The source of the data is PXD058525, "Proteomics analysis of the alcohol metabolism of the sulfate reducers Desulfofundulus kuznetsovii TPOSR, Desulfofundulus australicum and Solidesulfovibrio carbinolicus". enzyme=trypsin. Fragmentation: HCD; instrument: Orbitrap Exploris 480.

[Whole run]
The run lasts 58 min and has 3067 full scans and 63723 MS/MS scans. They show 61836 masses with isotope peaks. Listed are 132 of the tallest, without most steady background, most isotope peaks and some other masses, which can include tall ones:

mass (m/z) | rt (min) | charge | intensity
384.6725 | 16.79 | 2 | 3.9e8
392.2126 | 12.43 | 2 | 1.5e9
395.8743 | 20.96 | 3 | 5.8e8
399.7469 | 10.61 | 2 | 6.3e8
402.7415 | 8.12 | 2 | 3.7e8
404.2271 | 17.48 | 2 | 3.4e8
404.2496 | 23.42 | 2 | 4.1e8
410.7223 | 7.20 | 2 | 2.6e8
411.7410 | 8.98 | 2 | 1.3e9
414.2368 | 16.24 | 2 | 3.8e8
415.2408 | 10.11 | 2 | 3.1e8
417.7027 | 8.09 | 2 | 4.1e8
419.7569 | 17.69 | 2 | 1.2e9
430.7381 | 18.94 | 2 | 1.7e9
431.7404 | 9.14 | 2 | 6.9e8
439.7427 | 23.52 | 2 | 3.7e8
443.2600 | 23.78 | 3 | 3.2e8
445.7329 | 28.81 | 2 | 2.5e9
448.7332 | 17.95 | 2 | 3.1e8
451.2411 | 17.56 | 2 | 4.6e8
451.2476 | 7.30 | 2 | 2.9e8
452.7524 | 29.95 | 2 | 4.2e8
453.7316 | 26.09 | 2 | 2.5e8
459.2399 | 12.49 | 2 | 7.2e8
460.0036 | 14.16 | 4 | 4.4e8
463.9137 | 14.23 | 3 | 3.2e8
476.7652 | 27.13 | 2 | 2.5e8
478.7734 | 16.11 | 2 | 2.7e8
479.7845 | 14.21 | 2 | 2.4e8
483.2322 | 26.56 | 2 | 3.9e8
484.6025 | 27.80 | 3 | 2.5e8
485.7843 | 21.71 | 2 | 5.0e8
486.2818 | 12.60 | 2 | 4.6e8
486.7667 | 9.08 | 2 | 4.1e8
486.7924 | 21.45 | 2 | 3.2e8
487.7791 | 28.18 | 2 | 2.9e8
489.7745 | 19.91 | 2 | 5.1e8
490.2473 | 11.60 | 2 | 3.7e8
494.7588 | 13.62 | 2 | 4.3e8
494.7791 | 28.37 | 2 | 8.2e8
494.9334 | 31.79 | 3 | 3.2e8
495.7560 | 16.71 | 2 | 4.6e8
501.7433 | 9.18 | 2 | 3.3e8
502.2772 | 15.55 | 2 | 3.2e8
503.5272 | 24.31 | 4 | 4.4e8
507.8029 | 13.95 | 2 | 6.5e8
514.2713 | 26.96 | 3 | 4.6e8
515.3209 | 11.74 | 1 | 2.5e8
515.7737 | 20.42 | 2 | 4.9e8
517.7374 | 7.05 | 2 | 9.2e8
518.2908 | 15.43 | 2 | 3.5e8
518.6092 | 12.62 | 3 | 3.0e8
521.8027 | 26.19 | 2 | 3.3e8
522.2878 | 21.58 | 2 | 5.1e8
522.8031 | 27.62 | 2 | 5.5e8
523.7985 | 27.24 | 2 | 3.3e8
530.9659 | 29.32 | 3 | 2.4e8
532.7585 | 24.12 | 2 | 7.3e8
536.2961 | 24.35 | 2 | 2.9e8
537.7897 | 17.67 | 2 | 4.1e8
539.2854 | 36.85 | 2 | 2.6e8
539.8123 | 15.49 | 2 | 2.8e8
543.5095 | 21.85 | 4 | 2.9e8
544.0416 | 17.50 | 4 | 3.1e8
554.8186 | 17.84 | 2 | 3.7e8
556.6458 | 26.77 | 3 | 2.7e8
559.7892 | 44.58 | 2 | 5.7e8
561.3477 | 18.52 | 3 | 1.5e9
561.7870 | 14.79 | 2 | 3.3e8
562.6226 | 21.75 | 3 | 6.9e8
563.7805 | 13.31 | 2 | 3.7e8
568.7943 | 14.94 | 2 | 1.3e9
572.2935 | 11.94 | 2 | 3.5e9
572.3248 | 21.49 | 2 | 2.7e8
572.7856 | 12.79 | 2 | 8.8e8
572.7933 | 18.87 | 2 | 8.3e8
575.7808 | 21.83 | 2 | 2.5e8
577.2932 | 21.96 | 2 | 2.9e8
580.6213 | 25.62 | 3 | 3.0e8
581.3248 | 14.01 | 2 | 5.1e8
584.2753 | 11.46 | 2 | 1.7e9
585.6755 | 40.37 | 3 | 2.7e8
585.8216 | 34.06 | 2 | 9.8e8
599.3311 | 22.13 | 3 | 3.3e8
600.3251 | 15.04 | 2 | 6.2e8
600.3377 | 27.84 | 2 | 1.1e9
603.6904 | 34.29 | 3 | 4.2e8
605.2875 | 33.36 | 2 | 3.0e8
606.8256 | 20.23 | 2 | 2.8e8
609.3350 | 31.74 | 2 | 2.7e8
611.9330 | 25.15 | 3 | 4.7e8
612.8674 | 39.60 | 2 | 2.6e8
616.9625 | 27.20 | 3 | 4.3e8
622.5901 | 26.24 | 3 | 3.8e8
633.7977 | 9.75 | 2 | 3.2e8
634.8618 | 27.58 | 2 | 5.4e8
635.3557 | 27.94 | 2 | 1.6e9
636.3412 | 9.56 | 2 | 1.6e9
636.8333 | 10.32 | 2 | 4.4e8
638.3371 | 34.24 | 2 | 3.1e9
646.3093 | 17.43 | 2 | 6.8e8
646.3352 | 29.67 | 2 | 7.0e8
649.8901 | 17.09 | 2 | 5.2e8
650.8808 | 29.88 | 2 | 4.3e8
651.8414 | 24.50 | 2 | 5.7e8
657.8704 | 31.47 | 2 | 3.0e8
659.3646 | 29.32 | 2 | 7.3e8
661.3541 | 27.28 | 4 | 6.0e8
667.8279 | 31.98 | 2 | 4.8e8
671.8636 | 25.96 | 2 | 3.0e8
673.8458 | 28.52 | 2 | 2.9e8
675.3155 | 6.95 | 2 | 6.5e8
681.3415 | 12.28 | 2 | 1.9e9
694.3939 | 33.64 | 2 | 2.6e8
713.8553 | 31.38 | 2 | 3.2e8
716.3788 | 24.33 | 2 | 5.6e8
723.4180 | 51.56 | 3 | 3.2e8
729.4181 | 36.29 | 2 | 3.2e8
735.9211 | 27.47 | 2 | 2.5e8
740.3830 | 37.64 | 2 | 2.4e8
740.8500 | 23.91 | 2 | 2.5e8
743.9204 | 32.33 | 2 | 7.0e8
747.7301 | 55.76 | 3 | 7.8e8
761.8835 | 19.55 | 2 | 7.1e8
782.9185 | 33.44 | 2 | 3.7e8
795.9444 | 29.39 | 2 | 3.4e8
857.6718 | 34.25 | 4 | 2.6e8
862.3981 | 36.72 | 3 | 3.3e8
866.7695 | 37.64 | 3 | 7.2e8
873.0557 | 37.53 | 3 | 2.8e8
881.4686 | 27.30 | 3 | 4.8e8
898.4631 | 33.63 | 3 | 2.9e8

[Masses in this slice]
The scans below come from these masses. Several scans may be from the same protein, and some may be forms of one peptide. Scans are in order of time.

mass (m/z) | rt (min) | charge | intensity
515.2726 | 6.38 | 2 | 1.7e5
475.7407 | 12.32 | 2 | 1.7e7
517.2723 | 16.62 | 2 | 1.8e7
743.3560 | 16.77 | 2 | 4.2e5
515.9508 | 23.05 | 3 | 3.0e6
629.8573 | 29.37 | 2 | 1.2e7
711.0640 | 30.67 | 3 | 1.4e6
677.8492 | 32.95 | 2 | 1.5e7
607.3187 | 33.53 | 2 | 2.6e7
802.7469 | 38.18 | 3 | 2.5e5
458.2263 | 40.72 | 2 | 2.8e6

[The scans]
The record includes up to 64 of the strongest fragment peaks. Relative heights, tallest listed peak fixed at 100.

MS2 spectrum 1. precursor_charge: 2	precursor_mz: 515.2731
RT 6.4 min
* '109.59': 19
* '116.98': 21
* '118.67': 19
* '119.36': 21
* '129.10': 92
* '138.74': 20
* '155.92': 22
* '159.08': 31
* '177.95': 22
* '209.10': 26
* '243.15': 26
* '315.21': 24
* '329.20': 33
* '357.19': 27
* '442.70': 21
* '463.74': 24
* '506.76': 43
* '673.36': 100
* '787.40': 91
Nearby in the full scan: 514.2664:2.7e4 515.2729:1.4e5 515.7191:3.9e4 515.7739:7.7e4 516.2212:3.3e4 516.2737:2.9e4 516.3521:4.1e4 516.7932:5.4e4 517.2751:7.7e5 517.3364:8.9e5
Candidate: NKNPNVTDK (90%)
Source protein: Periplasmic chaperone PpiD (C3Y92_03140, A0A4P6HMG5, Solidesulfovibrio carbinolicus)
Marked peaks:
| m/z | ion |
|---|---|
| 129.10 | y_1-H2O |
| 243.15 | b_2 |
| 329.20 | a_3 |
| 357.19 | b_3 |
| 506.76 | precursor-NH3++ |
| 673.36 | y_6 |
| 787.40 | y_7 |

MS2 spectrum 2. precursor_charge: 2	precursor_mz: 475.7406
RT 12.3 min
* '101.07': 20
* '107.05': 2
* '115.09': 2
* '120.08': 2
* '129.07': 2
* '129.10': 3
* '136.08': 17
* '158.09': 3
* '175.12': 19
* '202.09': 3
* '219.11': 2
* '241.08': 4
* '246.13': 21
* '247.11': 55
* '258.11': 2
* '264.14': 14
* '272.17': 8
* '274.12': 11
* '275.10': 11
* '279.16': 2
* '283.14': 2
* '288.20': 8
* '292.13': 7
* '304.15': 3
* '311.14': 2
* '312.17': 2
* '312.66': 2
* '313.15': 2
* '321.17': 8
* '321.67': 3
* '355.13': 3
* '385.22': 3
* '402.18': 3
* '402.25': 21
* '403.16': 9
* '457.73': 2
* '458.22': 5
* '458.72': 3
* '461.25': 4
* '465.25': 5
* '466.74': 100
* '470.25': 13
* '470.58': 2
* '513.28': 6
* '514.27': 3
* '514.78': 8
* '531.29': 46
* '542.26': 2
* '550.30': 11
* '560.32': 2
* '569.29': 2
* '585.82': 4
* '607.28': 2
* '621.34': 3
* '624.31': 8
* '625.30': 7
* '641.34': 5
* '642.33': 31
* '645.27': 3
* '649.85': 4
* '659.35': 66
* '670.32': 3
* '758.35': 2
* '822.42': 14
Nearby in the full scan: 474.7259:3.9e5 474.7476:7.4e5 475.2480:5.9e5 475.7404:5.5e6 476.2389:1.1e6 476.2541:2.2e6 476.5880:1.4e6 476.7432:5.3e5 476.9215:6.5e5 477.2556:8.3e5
Candidate: QYQENLR (99%)
Source protein: Periplasmic chaperone PpiD (C3Y92_03140, A0A4P6HMG5, Solidesulfovibrio carbinolicus)
Marked peaks:
| m/z | ion |
|---|---|
| 101.07 | a_1 |
| 136.08 | imm(Y) |
| 158.09 | y_1-NH3 |
| 175.12 | y_1 |
| 258.11 | QE internal |
| 264.14 | a_2 |
| 274.12 | b_2-H2O |
| 275.10 | b_2-NH3 |
| 288.20 | y_2 |
| 292.13 | b_2 |
| 321.17 | y_5-H2O++ |
| 385.22 | y_3-NH3 |
| 402.18 | b_3-H2O |
| 402.25 | y_3 |
| 403.16 | b_3-NH3 |
| 466.74 | precursor-H2O++ |
| 513.28 | y_4-H2O |
| 514.27 | y_4-NH3 |
| 531.29 | y_4 |
| 641.34 | y_5-H2O |
| 642.33 | y_5-NH3 |
| 645.27 | b_5-H2O |
| 659.35 | y_5 |
| 758.35 | b_6-H2O |
| 822.42 | y_6 |

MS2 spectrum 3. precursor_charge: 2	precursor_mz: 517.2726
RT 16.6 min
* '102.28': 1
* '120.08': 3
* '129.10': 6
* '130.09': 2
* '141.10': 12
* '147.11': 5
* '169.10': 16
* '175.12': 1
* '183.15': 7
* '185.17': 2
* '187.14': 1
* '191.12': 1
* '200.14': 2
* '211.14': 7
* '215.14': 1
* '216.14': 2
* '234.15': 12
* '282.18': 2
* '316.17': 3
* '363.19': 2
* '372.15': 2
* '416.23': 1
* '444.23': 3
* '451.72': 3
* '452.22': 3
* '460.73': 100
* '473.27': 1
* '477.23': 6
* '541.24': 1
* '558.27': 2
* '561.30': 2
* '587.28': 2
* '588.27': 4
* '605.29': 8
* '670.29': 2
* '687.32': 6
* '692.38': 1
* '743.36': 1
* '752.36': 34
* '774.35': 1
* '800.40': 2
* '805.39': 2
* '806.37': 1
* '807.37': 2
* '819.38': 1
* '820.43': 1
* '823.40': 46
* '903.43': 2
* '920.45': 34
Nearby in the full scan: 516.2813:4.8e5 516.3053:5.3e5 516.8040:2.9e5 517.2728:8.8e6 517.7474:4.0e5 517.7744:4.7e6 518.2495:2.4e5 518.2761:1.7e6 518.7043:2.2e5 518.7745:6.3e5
Candidate: IPAFQNESK (99%)
Source protein: Periplasmic chaperone PpiD (C3Y92_03140, A0A4P6HMG5, Solidesulfovibrio carbinolicus)
Marked peaks:
| m/z | ion |
|---|---|
| 120.08 | imm(F) |
| 129.10 | y_1-H2O |
| 130.09 | y_1-NH3 |
| 141.10 | PA-CO internal |
| 147.11 | y_1 |
| 169.10 | PA internal |
| 183.15 | a_2 |
| 211.14 | b_2 |
| 216.14 | y_2-H2O |
| 234.15 | y_2 |
| 282.18 | b_3 |
| 316.17 | PAF internal |
| 363.19 | y_3 |
| 372.15 | QNE internal |
| 444.23 | PAFQ internal |
| 451.72 | y_8-H2O++ |
| 452.22 | y_8-NH3++ |
| 460.73 | y_8++ |
| 477.23 | y_4 |
| 558.27 | PAFQN internal |
| 587.28 | y_5-H2O |
| 588.27 | y_5-NH3 |
| 605.29 | y_5 |
| 687.32 | PAFQNE internal |
| 752.36 | y_6 |
| 800.40 | b_7 |
| 805.39 | y_7-H2O |
| 806.37 | y_7-NH3 |
| 823.40 | y_7 |
| 903.43 | y_8-NH3 |
| 920.45 | y_8 |

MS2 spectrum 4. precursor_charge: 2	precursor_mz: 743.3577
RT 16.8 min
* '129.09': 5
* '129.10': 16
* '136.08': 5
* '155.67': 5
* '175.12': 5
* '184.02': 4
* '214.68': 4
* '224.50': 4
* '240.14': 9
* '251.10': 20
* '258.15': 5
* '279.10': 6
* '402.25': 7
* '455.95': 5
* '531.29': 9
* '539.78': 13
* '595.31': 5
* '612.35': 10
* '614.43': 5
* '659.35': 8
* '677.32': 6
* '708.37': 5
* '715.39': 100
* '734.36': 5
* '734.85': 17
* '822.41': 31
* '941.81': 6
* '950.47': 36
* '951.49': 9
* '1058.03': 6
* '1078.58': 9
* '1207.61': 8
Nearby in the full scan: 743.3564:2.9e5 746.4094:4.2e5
Relative to scan 2, the neutral mass is about 535.23 Da heavier. Recurring here: that scan's y_1, y_3, y_4, y_5 and y_6.
Candidate: DYEKQYQENLR (99%)
Source protein: Periplasmic chaperone PpiD (C3Y92_03140, A0A4P6HMG5, Solidesulfovibrio carbinolicus)
Marked peaks:
| m/z | ion |
|---|---|
| 136.08 | imm(Y) |
| 175.12 | y_1 |
| 240.14 | EK-H2O internal |
| 251.10 | a_2 |
| 258.15 | EK internal |
| 279.10 | b_2 |
| 402.25 | y_3 |
| 531.29 | y_4 |
| 539.78 | y_8++ |
| 595.31 | y_9-H2O++ |
| 659.35 | y_5 |
| 677.32 | y_10-NH3++ |
| 734.85 | precursor-NH3++ |
| 822.41 | y_6 |
| 950.47 | y_7 |
| 1078.58 | y_8 |
| 1207.61 | y_9 |

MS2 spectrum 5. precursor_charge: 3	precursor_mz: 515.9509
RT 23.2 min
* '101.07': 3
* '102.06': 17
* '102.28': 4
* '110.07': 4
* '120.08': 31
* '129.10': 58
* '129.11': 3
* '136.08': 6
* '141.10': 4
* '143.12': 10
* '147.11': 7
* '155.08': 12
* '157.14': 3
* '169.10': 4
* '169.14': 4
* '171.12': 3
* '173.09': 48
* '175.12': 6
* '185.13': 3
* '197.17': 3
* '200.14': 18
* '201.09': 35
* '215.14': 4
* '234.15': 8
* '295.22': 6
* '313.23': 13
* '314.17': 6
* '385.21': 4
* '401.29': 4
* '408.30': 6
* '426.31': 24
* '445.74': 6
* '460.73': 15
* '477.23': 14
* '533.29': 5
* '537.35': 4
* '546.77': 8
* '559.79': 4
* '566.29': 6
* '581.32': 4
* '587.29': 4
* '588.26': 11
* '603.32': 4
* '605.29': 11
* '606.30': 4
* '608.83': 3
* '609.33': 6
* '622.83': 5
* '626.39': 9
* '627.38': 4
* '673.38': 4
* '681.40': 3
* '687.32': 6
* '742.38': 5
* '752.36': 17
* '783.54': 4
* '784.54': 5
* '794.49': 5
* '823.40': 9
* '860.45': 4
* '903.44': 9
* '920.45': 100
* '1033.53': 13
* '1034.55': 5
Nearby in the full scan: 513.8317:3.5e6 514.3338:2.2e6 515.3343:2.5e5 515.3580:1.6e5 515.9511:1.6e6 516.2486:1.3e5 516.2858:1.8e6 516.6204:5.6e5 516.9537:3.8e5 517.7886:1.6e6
Relative to scan 3, this peptide measures about 512.30 Da heavier. Shared peaks include that scan's y_1, y_2, y_4, y_5, y_6, y_7, y_8 and y_8++. Shifted by that mass: scan 3's b_3 to 794.49 (b_8 here).
Candidate: AEIAKIPAFQNESK (99%)
Source protein: Periplasmic chaperone PpiD (C3Y92_03140, A0A4P6HMG5, Solidesulfovibrio carbinolicus)
Marked peaks:
| m/z | ion |
|---|---|
| 101.07 | imm(Q) |
| 102.06 | imm(E) |
| 120.08 | imm(F) |
| 129.10 | y_1-H2O |
| 141.10 | PA-CO internal |
| 147.11 | y_1 |
| 157.14 | IA-CO internal |
| 169.10 | PA internal |
| 173.09 | a_2 |
| 185.13 | IA internal |
| 200.14 | AK internal |
| 201.09 | b_2 |
| 234.15 | y_2 |
| 313.23 | IAK internal |
| 314.17 | b_3 |
| 385.21 | b_4 |
| 426.31 | IAKI internal |
| 460.73 | y_8++ |
| 477.23 | y_4 |
| 581.32 | y_10++ |
| 587.29 | y_5-H2O |
| 588.26 | y_5-NH3 |
| 605.29 | y_5 |
| 626.39 | b_6 |
| 673.38 | y_12++ |
| 752.36 | y_6 |
| 794.49 | b_8 |
| 823.40 | y_7 |
| 903.44 | y_8-NH3 |
| 920.45 | y_8 |
| 1033.53 | y_9 |

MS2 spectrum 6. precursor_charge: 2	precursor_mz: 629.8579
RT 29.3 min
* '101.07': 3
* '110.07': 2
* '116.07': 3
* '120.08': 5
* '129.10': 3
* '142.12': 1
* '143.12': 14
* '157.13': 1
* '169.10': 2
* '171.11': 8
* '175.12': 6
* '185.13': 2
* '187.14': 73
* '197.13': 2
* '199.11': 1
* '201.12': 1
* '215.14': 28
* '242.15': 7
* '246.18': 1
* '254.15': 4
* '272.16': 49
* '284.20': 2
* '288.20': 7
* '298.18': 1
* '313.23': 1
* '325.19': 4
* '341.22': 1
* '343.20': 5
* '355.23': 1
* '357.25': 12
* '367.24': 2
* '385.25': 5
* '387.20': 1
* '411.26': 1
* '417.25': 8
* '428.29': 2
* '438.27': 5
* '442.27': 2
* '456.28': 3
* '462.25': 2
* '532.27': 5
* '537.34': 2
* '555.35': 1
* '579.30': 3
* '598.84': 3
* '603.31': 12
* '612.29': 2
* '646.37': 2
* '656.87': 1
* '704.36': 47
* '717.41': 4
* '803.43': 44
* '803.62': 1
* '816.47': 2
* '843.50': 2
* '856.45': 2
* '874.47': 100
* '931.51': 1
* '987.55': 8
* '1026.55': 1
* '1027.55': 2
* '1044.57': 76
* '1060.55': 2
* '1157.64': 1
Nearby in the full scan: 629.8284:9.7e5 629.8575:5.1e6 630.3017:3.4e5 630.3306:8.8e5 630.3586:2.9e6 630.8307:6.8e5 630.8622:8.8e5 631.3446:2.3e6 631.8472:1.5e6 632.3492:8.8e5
Candidate: TLGIAVTADELR (99%)
Source protein: Periplasmic chaperone PpiD (C3Y92_03140, A0A4P6HMG5, Solidesulfovibrio carbinolicus)
Marked peaks:
| m/z | ion |
|---|---|
| 143.12 | LG-CO internal |
| 157.13 | IA-CO internal |
| 171.11 | LG internal |
| 175.12 | y_1 |
| 185.13 | IA internal |
| 187.14 | a_2 |
| 197.13 | b_2-H2O |
| 201.12 | VT internal |
| 215.14 | b_2 |
| 242.15 | GIA internal |
| 254.15 | b_3-H2O |
| 272.16 | b_3 |
| 284.20 | LGI internal |
| 288.20 | y_2 |
| 341.22 | GIAV internal |
| 343.20 | AVTA internal |
| 355.23 | LGIA internal |
| 357.25 | a_4 |
| 367.24 | b_4-H2O |
| 385.25 | b_4 |
| 417.25 | y_3 |
| 428.29 | a_5 |
| 438.27 | b_5-H2O |
| 456.28 | b_5 |
| 532.27 | y_4 |
| 537.34 | b_6-H2O |
| 555.35 | b_6 |
| 603.31 | y_5 |
| 704.36 | y_6 |
| 803.43 | y_7 |
| 856.45 | y_8-H2O |
| 874.47 | y_8 |
| 987.55 | y_9 |
| 1027.55 | y_10-NH3 |
| 1044.57 | y_10 |
Further peaks fit a co-eluting peptide: TPEDVAWVVSR (2+), giving b_2 199.11, y_5 646.37, y_6 717.41, y_8 931.51, y_9 1060.55

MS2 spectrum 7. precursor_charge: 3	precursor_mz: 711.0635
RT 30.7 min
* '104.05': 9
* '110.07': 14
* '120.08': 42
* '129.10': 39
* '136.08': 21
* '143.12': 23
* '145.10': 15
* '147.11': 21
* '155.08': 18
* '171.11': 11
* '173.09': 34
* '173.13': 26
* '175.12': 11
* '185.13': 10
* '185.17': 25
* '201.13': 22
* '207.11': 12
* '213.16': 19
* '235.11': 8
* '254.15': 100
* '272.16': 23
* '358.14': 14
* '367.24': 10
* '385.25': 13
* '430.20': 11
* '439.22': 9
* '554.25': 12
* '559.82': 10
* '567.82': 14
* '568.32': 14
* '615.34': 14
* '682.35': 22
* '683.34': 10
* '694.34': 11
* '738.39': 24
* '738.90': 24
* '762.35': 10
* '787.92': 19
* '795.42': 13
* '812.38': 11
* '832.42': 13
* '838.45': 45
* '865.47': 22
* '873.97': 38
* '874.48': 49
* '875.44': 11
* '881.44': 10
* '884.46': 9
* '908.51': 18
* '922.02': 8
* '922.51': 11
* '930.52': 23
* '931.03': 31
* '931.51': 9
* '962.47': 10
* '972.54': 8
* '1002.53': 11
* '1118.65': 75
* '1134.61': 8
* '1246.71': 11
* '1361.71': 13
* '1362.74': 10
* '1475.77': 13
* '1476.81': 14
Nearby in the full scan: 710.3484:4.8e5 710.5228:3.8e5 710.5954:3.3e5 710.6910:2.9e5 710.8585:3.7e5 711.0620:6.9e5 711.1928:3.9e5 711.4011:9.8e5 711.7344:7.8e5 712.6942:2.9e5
Candidate: ATVLATVNDQPILIKDYEK (99%)
Source protein: Periplasmic chaperone PpiD (C3Y92_03140, A0A4P6HMG5, Solidesulfovibrio carbinolicus)
Marked peaks:
| m/z | ion |
|---|---|
| 129.10 | y_1-H2O |
| 136.08 | imm(Y) |
| 145.10 | a_2 |
| 147.11 | y_1 |
| 155.08 | b_2-H2O |
| 173.09 | b_2 |
| 173.13 | TV-CO internal |
| 185.13 | LA internal |
| 185.17 | VL-CO internal |
| 201.13 | TV internal |
| 213.16 | VL internal |
| 254.15 | b_3-H2O |
| 272.16 | b_3 |
| 358.14 | NDQ internal |
| 367.24 | b_4-H2O |
| 385.25 | b_4 |
| 430.20 | TVND internal |
| 439.22 | y_3 |
| 554.25 | y_4 |
| 559.82 | y_9++ |
| 615.34 | y_10-NH3++ |
| 682.35 | y_5 |
| 738.39 | y_12++ |
| 738.90 | y_12++ M+1 |
| 787.92 | y_13++ |
| 795.42 | y_6 |
| 838.45 | y_14++ |
| 865.47 | y_15-NH3++ |
| 873.97 | y_15++ |
| 874.48 | y_15++ M+1 |
| 908.51 | y_7 |
| 930.52 | y_16++ |
| 931.03 | y_16++ M+1 |
| 1118.65 | y_9 |
| 1246.71 | y_10 |
| 1361.71 | y_11 |
| 1475.77 | y_12 |

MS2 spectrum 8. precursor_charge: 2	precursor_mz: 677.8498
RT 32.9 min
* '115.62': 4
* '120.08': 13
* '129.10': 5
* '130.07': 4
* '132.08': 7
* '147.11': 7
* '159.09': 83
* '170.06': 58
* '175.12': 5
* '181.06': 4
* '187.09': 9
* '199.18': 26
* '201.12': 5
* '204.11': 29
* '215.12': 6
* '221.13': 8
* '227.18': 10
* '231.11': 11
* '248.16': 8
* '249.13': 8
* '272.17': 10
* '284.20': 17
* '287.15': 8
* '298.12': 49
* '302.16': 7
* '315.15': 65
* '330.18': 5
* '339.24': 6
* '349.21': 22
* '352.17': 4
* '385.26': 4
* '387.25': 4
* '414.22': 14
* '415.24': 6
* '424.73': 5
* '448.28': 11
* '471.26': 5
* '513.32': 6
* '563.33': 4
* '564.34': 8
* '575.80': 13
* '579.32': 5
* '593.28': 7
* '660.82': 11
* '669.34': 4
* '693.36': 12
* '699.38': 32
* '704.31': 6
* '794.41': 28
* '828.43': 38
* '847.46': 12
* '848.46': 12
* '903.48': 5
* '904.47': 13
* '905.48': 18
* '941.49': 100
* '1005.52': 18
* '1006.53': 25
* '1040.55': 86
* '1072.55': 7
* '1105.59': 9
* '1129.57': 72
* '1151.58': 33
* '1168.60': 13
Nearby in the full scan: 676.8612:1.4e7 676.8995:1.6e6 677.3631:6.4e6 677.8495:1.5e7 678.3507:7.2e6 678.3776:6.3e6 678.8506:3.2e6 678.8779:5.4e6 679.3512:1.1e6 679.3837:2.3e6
Candidate: WQVFTNMVTTK (99%)
Source protein: Periplasmic chaperone PpiD (C3Y92_03140, A0A4P6HMG5, Solidesulfovibrio carbinolicus)
Marked peaks:
| m/z | ion |
|---|---|
| 120.08 | imm(F) |
| 129.10 | y_1-H2O |
| 147.11 | y_1 |
| 159.09 | imm(W) |
| 201.12 | VT internal |
| 221.13 | FT-CO internal |
| 231.11 | FT-H2O internal |
| 248.16 | y_2 |
| 249.13 | FT internal |
| 287.15 | a_2 |
| 298.12 | b_2-NH3 |
| 315.15 | b_2 |
| 349.21 | y_3 |
| 414.22 | b_3 |
| 448.28 | y_4 |
| 575.80 | y_10-H2O++ |
| 579.32 | y_5 |
| 693.36 | y_6 |
| 794.41 | y_7 |
| 1040.55 | y_9 |
| 1151.58 | y_10-NH3 |
| 1168.60 | y_10 |
Further peaks fit a co-eluting peptide: LLGMLEGEQLPR (2+), giving y_1 175.12, b_2 227.18, y_2 272.17, b_3 284.20, y_3 385.26, y_4 513.32, y_6 699.38, y_7 828.43, y_9 1072.55, y_10 1129.57

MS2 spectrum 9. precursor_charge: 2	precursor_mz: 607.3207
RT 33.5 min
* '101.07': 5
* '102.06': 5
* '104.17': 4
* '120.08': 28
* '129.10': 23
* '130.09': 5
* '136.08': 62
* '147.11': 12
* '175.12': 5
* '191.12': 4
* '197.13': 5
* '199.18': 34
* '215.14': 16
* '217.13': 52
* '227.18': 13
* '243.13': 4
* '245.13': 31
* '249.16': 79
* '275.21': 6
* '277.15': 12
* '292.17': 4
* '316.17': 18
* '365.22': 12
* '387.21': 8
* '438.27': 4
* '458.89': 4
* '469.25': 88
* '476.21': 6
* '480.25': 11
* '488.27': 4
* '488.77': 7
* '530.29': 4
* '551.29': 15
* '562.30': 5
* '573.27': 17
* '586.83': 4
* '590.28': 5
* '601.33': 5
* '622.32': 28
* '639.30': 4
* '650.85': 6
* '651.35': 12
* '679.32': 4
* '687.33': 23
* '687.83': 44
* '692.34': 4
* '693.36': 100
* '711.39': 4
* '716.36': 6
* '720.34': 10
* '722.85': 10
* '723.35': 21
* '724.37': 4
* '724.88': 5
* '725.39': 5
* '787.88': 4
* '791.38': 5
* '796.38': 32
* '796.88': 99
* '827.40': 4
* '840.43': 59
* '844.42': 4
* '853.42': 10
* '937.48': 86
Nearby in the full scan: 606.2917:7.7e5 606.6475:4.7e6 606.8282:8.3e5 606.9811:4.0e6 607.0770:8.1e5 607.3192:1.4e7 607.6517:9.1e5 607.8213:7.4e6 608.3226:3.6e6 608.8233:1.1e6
Candidate: YIPFAAADFAK (99%)
Source protein: Periplasmic chaperone PpiD (C3Y92_03140, A0A4P6HMG5, Solidesulfovibrio carbinolicus)
Marked peaks:
| m/z | ion |
|---|---|
| 120.08 | imm(F) |
| 129.10 | y_1-H2O |
| 130.09 | y_1-NH3 |
| 136.08 | imm(Y) |
| 147.11 | y_1 |
| 217.13 | PF-CO internal |
| 245.13 | PF internal |
| 249.16 | a_2 |
| 277.15 | b_2 |
| 316.17 | PFA internal |
| 365.22 | y_3 |
| 387.21 | PFAA internal |
| 469.25 | y_9++ |
| 480.25 | y_4 |
| 551.29 | y_5 |
| 573.27 | PFAAAD internal |
| 622.32 | y_6 |
| 693.36 | y_7 |
| 840.43 | y_8 |
| 937.48 | y_9 |

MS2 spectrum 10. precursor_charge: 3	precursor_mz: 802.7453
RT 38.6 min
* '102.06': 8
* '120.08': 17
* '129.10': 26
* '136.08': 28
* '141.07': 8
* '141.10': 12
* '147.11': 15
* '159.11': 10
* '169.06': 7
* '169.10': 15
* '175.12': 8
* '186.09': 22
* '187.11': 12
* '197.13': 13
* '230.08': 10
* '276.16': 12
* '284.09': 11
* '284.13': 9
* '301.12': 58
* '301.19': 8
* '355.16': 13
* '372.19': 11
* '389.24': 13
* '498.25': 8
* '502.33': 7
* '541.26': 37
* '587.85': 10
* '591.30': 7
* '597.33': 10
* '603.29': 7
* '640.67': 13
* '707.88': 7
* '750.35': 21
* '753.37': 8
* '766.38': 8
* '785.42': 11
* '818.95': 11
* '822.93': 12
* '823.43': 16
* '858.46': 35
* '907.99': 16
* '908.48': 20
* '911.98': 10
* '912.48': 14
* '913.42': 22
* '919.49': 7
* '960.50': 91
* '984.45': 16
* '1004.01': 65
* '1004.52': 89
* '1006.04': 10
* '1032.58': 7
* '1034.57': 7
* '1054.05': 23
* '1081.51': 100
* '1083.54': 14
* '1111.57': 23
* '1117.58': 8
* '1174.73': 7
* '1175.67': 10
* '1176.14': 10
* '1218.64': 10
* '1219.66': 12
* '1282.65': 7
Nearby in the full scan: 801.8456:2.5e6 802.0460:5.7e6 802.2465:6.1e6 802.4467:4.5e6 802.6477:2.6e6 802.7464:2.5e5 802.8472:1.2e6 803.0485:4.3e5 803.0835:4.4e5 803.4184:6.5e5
Candidate: ANDVSPGEFEADFRQQLLLEK (99%)
Source protein: Periplasmic chaperone PpiD (C3Y92_03140, A0A4P6HMG5, Solidesulfovibrio carbinolicus)
Marked peaks:
| m/z | ion |
|---|---|
| 102.06 | imm(E) |
| 120.08 | imm(F) |
| 129.10 | y_1-H2O |
| 147.11 | y_1 |
| 169.06 | b_2-NH3 |
| 186.09 | b_2 |
| 276.16 | y_2 |
| 284.09 | b_3-NH3 |
| 284.13 | PGE internal |
| 301.12 | b_3 |
| 389.24 | y_3 |
| 502.33 | y_4 |
| 587.85 | y_9++ |
| 818.95 | y_13++ |
| 911.98 | y_15++ |
| 960.50 | y_16++ |
| 1004.01 | y_17++ |
| 1004.52 | y_17++ M+1 |
Further peaks fit a co-eluting peptide: LKKDAEAYLGEPVTEAVITVPAYFNDAQR (4+), giving y_1 175.12, y_5 603.29, y_6 750.35, y_7 913.42, b_8 919.49, y_8 984.45, b_9 1032.58, y_9 1081.51, b_11 1218.64

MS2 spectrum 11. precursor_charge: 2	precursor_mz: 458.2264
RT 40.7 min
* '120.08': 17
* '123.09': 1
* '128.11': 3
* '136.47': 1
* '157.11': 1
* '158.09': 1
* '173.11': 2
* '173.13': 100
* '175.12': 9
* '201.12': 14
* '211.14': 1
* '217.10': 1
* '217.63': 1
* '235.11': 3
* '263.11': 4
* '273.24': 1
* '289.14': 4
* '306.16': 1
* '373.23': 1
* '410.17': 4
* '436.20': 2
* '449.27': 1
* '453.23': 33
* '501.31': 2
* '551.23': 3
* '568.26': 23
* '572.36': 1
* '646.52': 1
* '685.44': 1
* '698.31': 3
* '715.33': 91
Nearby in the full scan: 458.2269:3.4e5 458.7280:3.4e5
Candidate: SIFDFMR (99%)
Source protein: Periplasmic chaperone PpiD (C3Y92_03140, A0A4P6HMG5, Solidesulfovibrio carbinolicus)
Marked peaks:
| m/z | ion |
|---|---|
| 120.08 | imm(F) |
| 157.11 | y_1-H2O |
| 158.09 | y_1-NH3 |
| 173.13 | a_2 |
| 175.12 | y_1 |
| 201.12 | b_2 |
| 235.11 | FD-CO internal |
| 263.11 | FD internal |
| 289.14 | y_2-NH3 |
| 306.16 | y_2 |
| 410.17 | FDF internal |
| 436.20 | y_3-NH3 |
| 453.23 | y_3 |
| 551.23 | y_4-NH3 |
| 568.26 | y_4 |
| 698.31 | y_5-NH3 |
| 715.33 | y_5 |

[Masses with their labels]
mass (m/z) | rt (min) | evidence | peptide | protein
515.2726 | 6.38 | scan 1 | NKNPNVTDK | Periplasmic chaperone PpiD (A0A4P6HMG5)
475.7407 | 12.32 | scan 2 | QYQENLR | Periplasmic chaperone PpiD (A0A4P6HMG5)
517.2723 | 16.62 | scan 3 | IPAFQNESK | Periplasmic chaperone PpiD (A0A4P6HMG5)
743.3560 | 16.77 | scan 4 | DYEKQYQENLR | Periplasmic chaperone PpiD (A0A4P6HMG5)
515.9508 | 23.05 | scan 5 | AEIAKIPAFQNESK | Periplasmic chaperone PpiD (A0A4P6HMG5)
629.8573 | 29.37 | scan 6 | TLGIAVTADELR | Periplasmic chaperone PpiD (A0A4P6HMG5)
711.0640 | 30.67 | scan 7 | ATVLATVNDQPILIKDYEK | Periplasmic chaperone PpiD (A0A4P6HMG5)
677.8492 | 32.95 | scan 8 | WQVFTNMVTTK | Periplasmic chaperone PpiD (A0A4P6HMG5)
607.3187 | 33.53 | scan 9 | YIPFAAADFAK | Periplasmic chaperone PpiD (A0A4P6HMG5)
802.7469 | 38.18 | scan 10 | ANDVSPGEFEADFRQQLLLEK | Periplasmic chaperone PpiD (A0A4P6HMG5)
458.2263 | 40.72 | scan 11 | SIFDFMR | Periplasmic chaperone PpiD (A0A4P6HMG5)

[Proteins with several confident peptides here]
- Scans 1, 2, 3, 4, 5, 6, 7, 8, 9, 10 and 11: 11 peptides of Periplasmic chaperone PpiD (C3Y92_03140, A0A4P6HMG5, Solidesulfovibrio carbinolicus). These scans cover residues 38-63, 67-75, 84-94, 102-127, 140-160, 178-184 and 191-201 of its 650 residues.